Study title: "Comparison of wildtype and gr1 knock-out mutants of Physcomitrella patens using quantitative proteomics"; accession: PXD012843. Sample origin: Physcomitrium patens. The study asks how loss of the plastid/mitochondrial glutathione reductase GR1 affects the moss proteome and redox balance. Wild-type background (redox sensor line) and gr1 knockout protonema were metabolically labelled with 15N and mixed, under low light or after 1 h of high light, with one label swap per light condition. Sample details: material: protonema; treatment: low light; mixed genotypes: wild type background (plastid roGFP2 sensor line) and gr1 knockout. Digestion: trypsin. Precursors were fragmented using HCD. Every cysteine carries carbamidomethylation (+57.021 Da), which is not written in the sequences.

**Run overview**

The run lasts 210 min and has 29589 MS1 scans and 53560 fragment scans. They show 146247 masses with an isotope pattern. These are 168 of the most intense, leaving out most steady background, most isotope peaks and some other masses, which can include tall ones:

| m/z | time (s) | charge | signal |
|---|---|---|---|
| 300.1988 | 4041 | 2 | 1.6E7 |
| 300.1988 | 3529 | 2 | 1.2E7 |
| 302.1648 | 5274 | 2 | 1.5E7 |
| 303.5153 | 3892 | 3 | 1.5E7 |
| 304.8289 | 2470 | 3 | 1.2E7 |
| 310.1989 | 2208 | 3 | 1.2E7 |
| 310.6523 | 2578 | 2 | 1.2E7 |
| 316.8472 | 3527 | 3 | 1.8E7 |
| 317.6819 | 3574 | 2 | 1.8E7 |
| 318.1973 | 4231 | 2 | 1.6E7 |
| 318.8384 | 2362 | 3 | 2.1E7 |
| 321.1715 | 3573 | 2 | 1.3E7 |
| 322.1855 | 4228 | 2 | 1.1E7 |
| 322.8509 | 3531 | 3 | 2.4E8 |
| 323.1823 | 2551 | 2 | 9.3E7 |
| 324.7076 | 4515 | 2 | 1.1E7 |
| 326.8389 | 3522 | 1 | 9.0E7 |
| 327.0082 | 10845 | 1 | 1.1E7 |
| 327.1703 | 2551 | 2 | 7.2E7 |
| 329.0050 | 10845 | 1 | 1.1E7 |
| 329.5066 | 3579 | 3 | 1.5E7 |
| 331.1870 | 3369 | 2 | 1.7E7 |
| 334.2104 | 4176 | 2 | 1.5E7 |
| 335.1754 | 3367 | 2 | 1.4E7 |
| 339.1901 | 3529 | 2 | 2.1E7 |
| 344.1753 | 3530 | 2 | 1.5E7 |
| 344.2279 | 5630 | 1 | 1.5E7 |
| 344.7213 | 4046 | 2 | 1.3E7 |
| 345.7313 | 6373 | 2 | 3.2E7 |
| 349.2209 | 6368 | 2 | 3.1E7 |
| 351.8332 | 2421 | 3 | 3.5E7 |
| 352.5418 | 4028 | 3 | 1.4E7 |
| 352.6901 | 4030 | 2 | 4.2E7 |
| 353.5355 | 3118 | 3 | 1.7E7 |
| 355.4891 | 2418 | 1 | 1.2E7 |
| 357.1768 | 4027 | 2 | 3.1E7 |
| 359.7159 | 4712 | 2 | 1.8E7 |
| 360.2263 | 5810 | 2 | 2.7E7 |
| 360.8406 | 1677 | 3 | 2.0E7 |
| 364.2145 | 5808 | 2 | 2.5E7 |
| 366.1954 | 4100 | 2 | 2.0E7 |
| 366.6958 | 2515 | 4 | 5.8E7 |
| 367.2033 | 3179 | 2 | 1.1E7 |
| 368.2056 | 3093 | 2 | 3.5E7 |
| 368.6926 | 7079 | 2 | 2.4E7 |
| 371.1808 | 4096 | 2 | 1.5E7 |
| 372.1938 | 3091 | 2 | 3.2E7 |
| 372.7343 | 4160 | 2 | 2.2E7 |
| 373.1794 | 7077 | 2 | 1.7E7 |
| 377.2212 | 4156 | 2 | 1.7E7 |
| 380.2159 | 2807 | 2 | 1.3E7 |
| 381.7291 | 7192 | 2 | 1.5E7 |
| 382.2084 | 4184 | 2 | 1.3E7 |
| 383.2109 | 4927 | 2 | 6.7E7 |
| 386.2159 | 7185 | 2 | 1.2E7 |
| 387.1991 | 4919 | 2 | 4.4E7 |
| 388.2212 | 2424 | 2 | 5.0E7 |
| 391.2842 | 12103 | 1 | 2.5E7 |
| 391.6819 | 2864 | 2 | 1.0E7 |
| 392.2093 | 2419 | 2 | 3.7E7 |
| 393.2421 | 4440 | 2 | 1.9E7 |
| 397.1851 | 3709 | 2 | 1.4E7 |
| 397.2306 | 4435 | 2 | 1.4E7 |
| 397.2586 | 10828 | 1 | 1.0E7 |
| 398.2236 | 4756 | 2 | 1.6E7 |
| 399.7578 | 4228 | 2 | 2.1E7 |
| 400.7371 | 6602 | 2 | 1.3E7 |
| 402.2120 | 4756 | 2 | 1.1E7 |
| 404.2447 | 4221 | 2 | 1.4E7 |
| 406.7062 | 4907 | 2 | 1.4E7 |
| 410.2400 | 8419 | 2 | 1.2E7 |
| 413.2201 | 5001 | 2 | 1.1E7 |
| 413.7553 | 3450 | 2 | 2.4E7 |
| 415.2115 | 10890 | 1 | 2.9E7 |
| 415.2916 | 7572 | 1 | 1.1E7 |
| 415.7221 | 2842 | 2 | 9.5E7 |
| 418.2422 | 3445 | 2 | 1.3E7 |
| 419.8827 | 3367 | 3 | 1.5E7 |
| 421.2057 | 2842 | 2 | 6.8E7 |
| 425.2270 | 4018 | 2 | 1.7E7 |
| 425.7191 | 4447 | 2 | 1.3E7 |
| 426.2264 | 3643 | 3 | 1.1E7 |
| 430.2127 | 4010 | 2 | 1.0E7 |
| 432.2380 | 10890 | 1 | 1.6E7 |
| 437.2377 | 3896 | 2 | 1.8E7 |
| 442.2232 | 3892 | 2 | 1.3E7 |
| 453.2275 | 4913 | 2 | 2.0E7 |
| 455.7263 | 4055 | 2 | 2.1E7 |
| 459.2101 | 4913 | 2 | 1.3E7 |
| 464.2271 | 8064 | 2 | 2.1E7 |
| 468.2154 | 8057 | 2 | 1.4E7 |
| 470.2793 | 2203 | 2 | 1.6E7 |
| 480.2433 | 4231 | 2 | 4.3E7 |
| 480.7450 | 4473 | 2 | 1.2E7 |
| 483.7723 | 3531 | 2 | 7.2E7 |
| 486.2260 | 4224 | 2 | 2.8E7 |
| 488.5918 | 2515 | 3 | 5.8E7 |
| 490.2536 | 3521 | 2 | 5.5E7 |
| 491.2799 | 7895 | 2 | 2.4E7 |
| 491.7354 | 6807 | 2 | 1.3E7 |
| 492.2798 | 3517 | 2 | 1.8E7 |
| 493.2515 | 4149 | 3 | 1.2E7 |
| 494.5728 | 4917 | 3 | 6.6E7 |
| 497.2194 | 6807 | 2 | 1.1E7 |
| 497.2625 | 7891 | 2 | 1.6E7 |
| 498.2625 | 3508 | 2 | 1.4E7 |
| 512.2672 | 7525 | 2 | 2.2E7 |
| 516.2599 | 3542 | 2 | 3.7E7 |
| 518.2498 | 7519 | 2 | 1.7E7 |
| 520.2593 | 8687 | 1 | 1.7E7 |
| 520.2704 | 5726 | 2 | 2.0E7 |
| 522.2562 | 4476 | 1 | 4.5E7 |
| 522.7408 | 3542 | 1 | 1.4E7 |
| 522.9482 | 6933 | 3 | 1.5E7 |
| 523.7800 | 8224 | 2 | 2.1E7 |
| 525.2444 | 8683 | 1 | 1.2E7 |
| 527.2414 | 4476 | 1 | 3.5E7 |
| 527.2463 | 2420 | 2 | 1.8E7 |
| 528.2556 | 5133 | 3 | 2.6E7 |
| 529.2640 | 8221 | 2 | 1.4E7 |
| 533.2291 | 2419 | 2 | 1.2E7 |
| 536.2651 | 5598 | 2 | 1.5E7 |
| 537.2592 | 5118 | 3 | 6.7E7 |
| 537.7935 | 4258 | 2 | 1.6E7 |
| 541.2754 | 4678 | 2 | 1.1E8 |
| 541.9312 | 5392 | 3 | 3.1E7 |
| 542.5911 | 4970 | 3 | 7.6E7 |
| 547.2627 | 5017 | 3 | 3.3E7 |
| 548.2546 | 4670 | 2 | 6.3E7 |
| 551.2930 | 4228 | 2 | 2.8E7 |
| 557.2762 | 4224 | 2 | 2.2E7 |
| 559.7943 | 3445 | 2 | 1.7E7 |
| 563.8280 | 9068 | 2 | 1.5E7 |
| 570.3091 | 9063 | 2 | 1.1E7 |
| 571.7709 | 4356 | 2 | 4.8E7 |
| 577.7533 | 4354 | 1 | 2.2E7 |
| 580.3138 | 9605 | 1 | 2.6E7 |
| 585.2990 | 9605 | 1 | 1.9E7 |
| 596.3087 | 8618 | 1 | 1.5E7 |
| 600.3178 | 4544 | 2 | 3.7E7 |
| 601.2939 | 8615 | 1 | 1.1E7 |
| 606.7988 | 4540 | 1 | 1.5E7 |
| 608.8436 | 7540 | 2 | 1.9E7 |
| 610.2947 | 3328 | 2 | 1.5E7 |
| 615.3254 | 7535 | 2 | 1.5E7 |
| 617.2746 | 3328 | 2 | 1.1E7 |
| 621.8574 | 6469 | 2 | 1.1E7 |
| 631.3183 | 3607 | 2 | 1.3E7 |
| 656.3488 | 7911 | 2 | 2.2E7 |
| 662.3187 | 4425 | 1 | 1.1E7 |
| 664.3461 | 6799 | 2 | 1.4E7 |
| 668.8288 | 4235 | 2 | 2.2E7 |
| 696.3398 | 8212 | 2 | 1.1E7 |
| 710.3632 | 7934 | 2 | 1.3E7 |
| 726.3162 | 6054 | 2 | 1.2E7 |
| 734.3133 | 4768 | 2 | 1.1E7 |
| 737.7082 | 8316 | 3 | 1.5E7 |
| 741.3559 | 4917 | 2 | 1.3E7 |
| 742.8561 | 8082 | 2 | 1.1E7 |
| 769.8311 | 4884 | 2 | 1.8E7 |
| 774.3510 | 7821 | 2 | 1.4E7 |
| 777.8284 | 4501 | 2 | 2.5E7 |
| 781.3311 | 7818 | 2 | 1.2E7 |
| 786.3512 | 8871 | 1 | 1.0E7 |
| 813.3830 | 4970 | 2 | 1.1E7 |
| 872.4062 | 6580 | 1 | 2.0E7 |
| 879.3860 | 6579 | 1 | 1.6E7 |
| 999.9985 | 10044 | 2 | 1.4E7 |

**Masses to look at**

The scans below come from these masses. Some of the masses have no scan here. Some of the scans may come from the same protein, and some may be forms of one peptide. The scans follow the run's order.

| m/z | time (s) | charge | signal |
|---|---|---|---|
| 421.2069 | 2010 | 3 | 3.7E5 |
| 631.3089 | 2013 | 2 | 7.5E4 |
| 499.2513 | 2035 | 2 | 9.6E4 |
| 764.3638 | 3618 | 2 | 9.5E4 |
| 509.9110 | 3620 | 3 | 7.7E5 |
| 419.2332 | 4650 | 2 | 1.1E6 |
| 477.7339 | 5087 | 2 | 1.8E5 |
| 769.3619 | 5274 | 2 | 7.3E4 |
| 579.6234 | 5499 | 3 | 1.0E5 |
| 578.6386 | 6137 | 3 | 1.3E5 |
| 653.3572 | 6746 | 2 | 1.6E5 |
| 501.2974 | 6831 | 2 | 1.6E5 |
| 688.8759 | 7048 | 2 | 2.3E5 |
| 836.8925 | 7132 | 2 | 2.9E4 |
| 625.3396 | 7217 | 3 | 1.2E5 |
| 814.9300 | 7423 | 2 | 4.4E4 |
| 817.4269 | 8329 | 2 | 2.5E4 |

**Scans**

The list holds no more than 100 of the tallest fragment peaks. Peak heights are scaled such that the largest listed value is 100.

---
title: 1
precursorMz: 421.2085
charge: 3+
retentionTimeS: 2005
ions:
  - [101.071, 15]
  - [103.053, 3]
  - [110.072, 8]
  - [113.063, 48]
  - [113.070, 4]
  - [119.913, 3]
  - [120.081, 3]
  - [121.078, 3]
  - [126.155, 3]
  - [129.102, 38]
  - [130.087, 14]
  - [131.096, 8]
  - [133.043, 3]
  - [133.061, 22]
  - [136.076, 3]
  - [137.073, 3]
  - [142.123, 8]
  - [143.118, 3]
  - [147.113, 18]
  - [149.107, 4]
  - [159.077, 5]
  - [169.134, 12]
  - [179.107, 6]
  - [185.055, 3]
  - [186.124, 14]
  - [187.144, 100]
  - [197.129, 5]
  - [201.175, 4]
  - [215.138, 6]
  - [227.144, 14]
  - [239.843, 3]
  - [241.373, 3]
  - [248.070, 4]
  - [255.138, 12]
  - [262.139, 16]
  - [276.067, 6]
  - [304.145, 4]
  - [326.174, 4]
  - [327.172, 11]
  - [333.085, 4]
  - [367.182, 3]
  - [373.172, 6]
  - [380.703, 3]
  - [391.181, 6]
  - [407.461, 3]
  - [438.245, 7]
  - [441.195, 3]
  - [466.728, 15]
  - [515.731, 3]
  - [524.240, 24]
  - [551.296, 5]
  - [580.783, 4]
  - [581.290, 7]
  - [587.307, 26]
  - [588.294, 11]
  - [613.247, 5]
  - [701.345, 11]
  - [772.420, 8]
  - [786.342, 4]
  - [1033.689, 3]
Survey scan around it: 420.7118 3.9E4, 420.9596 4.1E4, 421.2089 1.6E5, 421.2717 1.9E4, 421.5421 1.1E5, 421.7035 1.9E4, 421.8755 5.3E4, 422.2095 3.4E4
Candidate: TIDCGKPVEDK
Chance of being right: 99%
Protein: Large ribosomal subunit protein eL22 (LOC112288714, A0A2K1JSX2)
Matched peaks:
y1-H2O	129.10
y1-NH3	130.09
C(cam) immonium	133.04
y1	147.11
GK internal	186.12
a2	187.14
b2-H2O	197.13
b2	215.14
y2	262.14
DCG internal	333.09
y3-H2O	373.17
y3	391.18
PVED internal	441.20
y8 2+	466.73
y9-NH3 2+	515.73
y9 2+	524.24
y10 2+	580.78
y5	587.31
y7	772.42

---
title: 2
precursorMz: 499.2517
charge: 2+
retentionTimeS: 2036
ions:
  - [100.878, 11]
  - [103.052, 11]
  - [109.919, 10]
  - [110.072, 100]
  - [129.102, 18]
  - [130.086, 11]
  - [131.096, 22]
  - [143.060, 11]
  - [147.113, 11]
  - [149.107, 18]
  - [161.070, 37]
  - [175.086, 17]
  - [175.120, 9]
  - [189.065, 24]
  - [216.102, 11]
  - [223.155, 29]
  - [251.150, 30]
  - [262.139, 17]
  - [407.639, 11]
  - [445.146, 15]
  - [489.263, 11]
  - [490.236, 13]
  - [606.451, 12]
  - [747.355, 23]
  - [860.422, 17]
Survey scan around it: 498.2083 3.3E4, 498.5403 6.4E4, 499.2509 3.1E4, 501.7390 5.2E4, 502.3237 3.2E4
Candidate: HLEELNDK
Chance of being right: 99%
Protein: ARM repeat superfamily protein (LOC112290833, A0A2K1L7Z7)
Matched peaks:
H immonium	110.07
y1-H2O	129.10
y1-NH3	130.09
y1	147.11
a2	223.16
b2	251.15
y2	262.14
y4	489.26
parent-H2O 2+	490.24
y6	747.36
y7	860.42

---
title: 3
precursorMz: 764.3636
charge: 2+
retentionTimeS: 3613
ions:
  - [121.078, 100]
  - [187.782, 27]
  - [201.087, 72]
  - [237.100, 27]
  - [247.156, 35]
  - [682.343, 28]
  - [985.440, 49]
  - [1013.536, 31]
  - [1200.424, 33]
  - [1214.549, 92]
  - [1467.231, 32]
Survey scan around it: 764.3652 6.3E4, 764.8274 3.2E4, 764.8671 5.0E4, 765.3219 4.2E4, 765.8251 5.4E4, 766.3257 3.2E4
Candidate: EAISAATSDYDKEK
Chance of being right: 90%
Protein: Uncharacterized protein (LOC112277874, A9T1C2)
Matched peaks:
b2	201.09
y5	682.34
y8	985.44
y11	1214.55

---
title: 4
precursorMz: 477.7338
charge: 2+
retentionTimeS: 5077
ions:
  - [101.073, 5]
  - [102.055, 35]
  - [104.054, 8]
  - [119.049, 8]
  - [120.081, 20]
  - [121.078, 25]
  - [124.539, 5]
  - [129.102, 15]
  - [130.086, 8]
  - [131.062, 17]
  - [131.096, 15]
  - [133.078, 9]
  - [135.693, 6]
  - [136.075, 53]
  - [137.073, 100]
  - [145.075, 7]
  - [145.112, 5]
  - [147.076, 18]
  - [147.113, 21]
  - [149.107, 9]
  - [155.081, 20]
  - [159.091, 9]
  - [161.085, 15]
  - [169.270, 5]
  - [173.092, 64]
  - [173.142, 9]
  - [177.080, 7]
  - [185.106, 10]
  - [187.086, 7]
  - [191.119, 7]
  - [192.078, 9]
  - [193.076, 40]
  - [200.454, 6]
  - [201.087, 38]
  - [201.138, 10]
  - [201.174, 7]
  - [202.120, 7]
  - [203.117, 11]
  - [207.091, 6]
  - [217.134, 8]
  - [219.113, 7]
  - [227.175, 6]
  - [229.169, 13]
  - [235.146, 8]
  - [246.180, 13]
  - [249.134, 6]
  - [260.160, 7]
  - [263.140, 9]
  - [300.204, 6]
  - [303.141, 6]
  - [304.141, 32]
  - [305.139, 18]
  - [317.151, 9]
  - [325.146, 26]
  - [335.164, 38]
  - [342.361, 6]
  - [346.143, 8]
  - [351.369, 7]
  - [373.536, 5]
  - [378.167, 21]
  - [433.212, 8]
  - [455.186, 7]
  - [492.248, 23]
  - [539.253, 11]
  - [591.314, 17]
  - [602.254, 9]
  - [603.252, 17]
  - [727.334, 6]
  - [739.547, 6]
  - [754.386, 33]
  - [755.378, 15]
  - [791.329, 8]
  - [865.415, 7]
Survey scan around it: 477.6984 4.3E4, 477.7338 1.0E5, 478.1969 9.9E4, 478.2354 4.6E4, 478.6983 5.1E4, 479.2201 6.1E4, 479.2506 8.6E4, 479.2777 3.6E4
Candidate: AEYVDMVK
Chance of being right: 98%
Protein: Uncharacterized protein (LOC112277874, A9T1C2)
Matched peaks:
E immonium	102.06
M immonium	104.05
y1-H2O	129.10
y1-NH3	130.09
Y immonium	136.08
y1	147.11
a2	173.09
b2	201.09
y2	246.18
b3-H2O	346.14
YVD internal	378.17
y7-H2O 2+	433.21
y4	492.25
y5	591.31
y6	754.39
y7-H2O	865.42

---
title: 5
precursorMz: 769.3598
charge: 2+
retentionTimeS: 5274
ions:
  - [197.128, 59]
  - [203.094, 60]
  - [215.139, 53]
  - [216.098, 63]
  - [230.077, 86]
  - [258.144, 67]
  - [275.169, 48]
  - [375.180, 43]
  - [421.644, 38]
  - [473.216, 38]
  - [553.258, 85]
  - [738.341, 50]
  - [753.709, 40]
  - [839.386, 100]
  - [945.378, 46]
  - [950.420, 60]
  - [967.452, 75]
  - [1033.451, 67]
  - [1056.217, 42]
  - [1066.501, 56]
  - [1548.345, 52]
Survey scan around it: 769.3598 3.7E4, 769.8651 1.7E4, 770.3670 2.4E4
Candidate: ELDNVQTSNFDQK
Chance of being right: 90%
Protein: a variant or close relative of Uncharacterized protein (LOC112277874, A9T1C2)
Matched peaks:
a2	215.14
DN internal	230.08
y2-NH3	258.14
y2	275.17
b5-H2O	553.26
y6	738.34
y7	839.39
y8-NH3	950.42
y8	967.45
y9	1066.50

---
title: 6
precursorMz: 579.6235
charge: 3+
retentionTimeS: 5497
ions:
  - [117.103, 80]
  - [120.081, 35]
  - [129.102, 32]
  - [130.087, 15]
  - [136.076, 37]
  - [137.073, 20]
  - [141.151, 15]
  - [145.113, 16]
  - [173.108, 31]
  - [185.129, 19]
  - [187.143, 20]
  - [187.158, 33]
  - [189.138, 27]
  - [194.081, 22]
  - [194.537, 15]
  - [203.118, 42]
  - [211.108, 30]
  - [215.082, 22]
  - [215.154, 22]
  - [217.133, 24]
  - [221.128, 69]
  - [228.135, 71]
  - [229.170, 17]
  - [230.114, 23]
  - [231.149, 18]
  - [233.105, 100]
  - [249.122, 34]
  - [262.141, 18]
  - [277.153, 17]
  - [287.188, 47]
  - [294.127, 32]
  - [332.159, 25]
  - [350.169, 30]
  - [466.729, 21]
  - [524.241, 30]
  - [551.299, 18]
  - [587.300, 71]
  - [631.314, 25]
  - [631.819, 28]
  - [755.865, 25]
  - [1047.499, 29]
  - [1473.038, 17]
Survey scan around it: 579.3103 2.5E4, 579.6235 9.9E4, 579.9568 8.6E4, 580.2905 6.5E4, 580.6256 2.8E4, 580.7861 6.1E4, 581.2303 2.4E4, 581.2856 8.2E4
Compared with scan 1, this peptide measures about 475.25 Da heavier. The peaks in common include that scan's y2, y5, y8 2+ and y9 2+.
Candidate: VQTFTIDCGKPVEDK
Chance of being right: 90%
Protein: a variant or close relative of Large ribosomal subunit protein eL22 (LOC112288714, A0A2K1JSX2)
Matched peaks:
F immonium	120.08
y1-H2O	129.10
y1-NH3	130.09
b2-NH3	211.11
b2	228.14
y2	262.14
TFT-H2O internal	332.16
TFT internal	350.17
y8 2+	466.73
y9 2+	524.24
y5	587.30
y11 2+	631.31
y11 2+ isotope	631.82

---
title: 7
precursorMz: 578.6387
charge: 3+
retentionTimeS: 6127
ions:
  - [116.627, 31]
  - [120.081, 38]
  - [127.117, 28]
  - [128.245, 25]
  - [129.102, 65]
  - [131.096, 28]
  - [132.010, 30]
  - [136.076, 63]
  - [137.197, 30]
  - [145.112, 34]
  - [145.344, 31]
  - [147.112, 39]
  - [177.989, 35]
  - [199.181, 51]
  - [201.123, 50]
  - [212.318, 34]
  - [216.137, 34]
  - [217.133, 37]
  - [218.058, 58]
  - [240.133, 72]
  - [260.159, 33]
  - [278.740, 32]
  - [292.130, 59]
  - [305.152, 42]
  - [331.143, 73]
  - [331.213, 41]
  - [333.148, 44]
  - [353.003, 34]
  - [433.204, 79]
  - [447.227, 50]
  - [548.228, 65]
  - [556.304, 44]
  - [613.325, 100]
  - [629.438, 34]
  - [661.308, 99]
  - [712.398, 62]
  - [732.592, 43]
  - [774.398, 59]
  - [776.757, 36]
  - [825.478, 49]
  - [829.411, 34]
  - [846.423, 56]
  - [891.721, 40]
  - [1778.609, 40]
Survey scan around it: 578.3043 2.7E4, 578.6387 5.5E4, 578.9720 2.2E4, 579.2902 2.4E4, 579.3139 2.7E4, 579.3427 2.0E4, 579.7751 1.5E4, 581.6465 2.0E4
Candidate: VTVSKDDTIILDGGGDK via the M+1 peak
Chance of being right: 90%
Protein: Uncharacterized protein (LOC112277874, A9T1C2)
Matched peaks:
y1-H2O	129.10
y1	147.11
b2	201.12
y5	433.20
y6	548.23
b6-NH3	613.33
y7	661.31
y8	774.40
b8	846.42

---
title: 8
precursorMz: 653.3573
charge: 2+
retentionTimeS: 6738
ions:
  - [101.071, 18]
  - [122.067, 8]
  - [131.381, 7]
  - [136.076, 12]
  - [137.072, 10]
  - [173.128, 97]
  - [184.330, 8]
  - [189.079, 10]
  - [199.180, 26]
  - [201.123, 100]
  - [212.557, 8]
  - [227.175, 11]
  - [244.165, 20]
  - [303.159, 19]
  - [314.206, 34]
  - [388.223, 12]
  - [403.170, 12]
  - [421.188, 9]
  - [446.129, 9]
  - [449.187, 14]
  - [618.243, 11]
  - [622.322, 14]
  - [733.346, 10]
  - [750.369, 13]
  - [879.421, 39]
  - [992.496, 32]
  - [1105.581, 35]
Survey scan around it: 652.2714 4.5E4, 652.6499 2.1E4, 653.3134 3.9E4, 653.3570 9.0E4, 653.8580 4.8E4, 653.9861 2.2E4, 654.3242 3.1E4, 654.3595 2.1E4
Candidate: TVIIEQSFGSPK
Chance of being right: 99%
Protein: a variant or close relative of Uncharacterized protein (LOC112277874, A9T1C2)
Matched peaks:
Q immonium	101.07
a2	173.13
II-CO internal	199.18
b2	201.12
II internal	227.18
y2	244.17
b3	314.21
y4	388.22
y6	622.32
y7-NH3	733.35
y7	750.37
y8	879.42
y9	992.50
y10	1105.58

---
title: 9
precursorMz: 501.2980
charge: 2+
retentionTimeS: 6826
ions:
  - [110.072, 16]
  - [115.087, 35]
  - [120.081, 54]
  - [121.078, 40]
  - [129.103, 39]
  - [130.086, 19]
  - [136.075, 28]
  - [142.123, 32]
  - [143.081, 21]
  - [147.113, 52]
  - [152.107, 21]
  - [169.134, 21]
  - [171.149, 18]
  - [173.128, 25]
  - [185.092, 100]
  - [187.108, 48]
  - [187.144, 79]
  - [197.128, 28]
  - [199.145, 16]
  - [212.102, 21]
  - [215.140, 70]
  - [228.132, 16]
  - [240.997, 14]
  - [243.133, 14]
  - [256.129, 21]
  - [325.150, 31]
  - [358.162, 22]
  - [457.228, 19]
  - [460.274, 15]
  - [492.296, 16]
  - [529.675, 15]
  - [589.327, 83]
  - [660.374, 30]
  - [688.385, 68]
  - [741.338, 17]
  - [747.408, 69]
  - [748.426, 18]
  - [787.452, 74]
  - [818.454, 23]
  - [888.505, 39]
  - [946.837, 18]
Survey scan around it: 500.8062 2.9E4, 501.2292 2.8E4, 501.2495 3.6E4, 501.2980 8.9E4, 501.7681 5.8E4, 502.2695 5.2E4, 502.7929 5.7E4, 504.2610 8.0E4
Candidate: LTVVEELAK
Chance of being right: 99%
Protein: Apoptosis inhibitor 5 (LOC112280599, A0A7I4D9Z4)
Matched peaks:
y1-H2O	129.10
y1-NH3	130.09
y1	147.11
a2	187.14
b2-H2O	197.13
b2	215.14
VEE internal	358.16
VVEE internal	457.23
y4	460.27
parent-H2O 2+	492.30
y5	589.33
y6	688.39
y7	787.45
y8	888.51

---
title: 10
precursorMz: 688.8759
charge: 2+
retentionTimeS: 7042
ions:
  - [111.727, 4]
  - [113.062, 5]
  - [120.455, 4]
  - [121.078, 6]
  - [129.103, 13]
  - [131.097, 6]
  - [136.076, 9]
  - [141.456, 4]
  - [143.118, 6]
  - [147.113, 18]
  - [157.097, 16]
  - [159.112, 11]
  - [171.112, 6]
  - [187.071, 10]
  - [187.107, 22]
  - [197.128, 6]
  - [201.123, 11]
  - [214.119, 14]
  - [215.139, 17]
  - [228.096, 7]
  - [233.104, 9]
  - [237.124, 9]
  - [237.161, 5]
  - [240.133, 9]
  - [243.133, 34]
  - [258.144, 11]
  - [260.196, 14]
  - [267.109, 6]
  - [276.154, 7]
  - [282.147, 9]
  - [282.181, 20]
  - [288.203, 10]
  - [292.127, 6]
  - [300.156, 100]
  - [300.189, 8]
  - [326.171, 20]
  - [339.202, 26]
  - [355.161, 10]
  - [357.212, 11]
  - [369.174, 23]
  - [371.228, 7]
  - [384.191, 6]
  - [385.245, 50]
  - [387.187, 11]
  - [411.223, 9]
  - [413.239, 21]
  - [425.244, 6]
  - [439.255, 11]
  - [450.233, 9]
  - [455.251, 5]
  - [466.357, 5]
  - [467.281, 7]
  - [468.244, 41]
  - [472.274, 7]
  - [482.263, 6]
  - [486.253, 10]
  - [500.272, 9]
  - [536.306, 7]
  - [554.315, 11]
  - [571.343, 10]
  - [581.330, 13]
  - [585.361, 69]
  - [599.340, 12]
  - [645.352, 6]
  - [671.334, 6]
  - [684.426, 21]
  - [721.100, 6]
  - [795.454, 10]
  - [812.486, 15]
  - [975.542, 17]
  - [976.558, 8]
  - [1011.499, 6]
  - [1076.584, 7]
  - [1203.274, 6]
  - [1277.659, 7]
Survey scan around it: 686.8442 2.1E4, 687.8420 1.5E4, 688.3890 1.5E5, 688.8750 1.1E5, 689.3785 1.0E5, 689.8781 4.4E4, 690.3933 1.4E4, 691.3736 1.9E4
Candidate: VGGSTYQVPVEIK
Chance of being right: 99%
Protein: Small ribosomal subunit protein uS7c (rps7, Q6YXS0)
Matched peaks:
a2	129.10
Y immonium	136.08
y1	147.11
b2	157.10
b3	214.12
y2	260.20
PVE internal	326.17
y3-H2O	371.23
b5-H2O	384.19
PVEI internal	439.26
y5	585.36
y6	684.43
y7-NH3	795.45
y7	812.49
y8	975.54
y9	1076.58
y12	1277.66

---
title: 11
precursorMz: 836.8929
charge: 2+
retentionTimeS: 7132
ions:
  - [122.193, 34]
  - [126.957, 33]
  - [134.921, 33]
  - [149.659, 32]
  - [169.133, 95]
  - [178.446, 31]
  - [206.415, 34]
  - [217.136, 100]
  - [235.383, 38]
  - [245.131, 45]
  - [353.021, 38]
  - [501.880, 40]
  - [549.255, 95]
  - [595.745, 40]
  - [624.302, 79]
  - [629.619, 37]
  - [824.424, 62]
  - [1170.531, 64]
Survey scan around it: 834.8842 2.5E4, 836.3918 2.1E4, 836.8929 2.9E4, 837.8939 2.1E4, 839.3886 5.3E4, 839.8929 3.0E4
Candidate: LMEQTNMSIGYDAAK via the M+1 peak
Chance of being right: 85%
Alternatives: something else (15%)
Protein: Uncharacterized protein (LOC112277874, A9T1C2)
Matched peaks:
a2	217.14
b2	245.13
y6	624.30
y8	824.42
y11	1170.53

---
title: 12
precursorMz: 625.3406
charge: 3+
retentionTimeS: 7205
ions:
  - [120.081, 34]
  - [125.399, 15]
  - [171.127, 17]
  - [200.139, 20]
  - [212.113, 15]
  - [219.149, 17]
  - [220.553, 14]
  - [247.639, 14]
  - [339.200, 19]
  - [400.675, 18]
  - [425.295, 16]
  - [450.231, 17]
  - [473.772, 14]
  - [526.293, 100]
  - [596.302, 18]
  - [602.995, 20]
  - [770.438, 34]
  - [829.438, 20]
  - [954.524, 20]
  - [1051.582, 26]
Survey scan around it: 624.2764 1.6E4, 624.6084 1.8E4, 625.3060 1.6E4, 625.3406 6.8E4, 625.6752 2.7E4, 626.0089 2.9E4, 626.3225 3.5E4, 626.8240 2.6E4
Candidate: QVPAAVEGAPPSPVEGQIK
Chance of being right: 60%
Alternatives: something else (40%)
Protein: Uncharacterized protein (LOC112282215, A0A2K1KI95), if the peptide is right
Matched peaks:
a2	200.14
VPAA internal	339.20
b5-NH3	450.23
y10 2+	526.29
y7	770.44
y9	954.52
y10	1051.58

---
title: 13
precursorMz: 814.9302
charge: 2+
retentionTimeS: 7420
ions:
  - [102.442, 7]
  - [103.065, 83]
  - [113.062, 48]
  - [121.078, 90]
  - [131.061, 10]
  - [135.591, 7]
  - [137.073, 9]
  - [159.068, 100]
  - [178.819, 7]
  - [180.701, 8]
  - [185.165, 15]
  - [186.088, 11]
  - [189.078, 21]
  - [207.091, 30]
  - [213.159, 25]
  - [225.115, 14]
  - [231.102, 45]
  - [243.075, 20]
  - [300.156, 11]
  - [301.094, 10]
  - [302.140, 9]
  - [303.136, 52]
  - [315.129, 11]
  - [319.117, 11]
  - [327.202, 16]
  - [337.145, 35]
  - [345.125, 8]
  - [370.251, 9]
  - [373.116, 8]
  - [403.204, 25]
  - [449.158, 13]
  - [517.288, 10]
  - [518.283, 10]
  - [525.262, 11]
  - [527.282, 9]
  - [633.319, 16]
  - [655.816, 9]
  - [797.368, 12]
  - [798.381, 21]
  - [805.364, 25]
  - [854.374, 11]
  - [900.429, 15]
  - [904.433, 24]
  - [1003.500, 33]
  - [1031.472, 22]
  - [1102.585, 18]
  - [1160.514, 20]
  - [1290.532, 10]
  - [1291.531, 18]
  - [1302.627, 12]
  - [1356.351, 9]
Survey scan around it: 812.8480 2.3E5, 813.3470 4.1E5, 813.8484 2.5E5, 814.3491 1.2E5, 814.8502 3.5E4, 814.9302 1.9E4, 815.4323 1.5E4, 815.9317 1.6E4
Candidate: VLNAEVVVNDSDNIK
Chance of being right: 90%
Protein: Uncharacterized protein (PHYPA_028084, A0A2K1IJD4)
Matched peaks:
a2	185.17
b2	213.16
b3	327.20
b5	527.28
y7	805.36
y8	904.43
y9	1003.50
y10	1102.59

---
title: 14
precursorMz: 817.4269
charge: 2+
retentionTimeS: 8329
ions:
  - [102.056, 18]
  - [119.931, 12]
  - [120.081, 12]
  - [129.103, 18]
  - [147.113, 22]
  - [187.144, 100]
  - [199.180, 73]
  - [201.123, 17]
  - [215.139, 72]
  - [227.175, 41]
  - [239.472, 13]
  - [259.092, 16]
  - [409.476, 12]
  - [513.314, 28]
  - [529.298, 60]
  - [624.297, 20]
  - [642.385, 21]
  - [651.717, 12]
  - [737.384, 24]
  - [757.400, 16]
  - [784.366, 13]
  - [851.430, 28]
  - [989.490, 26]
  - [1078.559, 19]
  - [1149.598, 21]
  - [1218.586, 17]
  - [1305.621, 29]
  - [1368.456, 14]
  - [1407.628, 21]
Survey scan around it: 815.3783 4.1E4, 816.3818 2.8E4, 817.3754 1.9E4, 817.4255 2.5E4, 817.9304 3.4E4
Candidate: LLEEANLNIGYDAAK
Chance of being right: 99%
Protein: a variant or close relative of Uncharacterized protein (LOC112277874, A9T1C2)
Matched peaks:
E immonium	102.06
y1-H2O	129.10
y1	147.11
a2	199.18
y2-NH3	201.12
b2	227.18
y6	624.30
y7	737.38
y8	851.43
y10	1078.56
y11	1149.60

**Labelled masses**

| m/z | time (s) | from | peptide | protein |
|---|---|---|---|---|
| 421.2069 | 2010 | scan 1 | TIDCGKPVEDK | Large ribosomal subunit protein eL22 (A0A2K1JSX2) |
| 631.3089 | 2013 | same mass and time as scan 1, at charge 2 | TIDCGKPVEDK | Large ribosomal subunit protein eL22 (A0A2K1JSX2) |
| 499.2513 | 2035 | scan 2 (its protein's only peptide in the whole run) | HLEELNDK | ARM repeat superfamily protein (A0A2K1L7Z7) (rests on one peptide) |
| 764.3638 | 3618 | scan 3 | EAISAATSDYDKEK | Uncharacterized protein (A9T1C2) |
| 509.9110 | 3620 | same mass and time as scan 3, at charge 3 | EAISAATSDYDKEK | Uncharacterized protein (A9T1C2) |
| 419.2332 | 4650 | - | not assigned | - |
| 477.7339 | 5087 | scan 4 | AEYVDMVK | Uncharacterized protein (A9T1C2) |
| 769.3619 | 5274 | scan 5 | ELDNVQTSNFDQK | a variant or close relative of Uncharacterized protein (A9T1C2) |
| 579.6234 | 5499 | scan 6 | VQTFTIDCGKPVEDK | a variant or close relative of Large ribosomal subunit protein eL22 (A0A2K1JSX2) |
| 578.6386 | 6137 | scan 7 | VTVSKDDTIILDGGGDK via the M+1 peak | Uncharacterized protein (A9T1C2) |
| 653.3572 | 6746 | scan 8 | TVIIEQSFGSPK | a variant or close relative of Uncharacterized protein (A9T1C2) |
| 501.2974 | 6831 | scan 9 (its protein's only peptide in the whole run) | LTVVEELAK | Apoptosis inhibitor 5 (A0A7I4D9Z4) (rests on one peptide) |
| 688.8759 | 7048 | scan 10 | VGGSTYQVPVEIK | rps7 |
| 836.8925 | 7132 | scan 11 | LMEQTNMSIGYDAAK via the M+1 peak | Uncharacterized protein (A9T1C2) |
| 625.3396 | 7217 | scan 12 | QVPAAVEGAPPSPVEGQIK (uncertain) | Uncharacterized protein (A0A2K1KI95), if the peptide is right |
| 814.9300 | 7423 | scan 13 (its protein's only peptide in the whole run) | VLNAEVVVNDSDNIK | Uncharacterized protein (A0A2K1IJD4) (rests on one peptide) |
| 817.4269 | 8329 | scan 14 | LLEEANLNIGYDAAK | a variant or close relative of Uncharacterized protein (A9T1C2) |

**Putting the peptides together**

- Scans 1 and 6: 2 peptides of Large ribosomal subunit protein eL22 (LOC112288714, A0A2K1JSX2) or of its close relatives.
- Scans 3, 4, 5, 7, 8, 11 and 14: 7 peptides of Uncharacterized protein (LOC112277874, A9T1C2) or of its close relatives.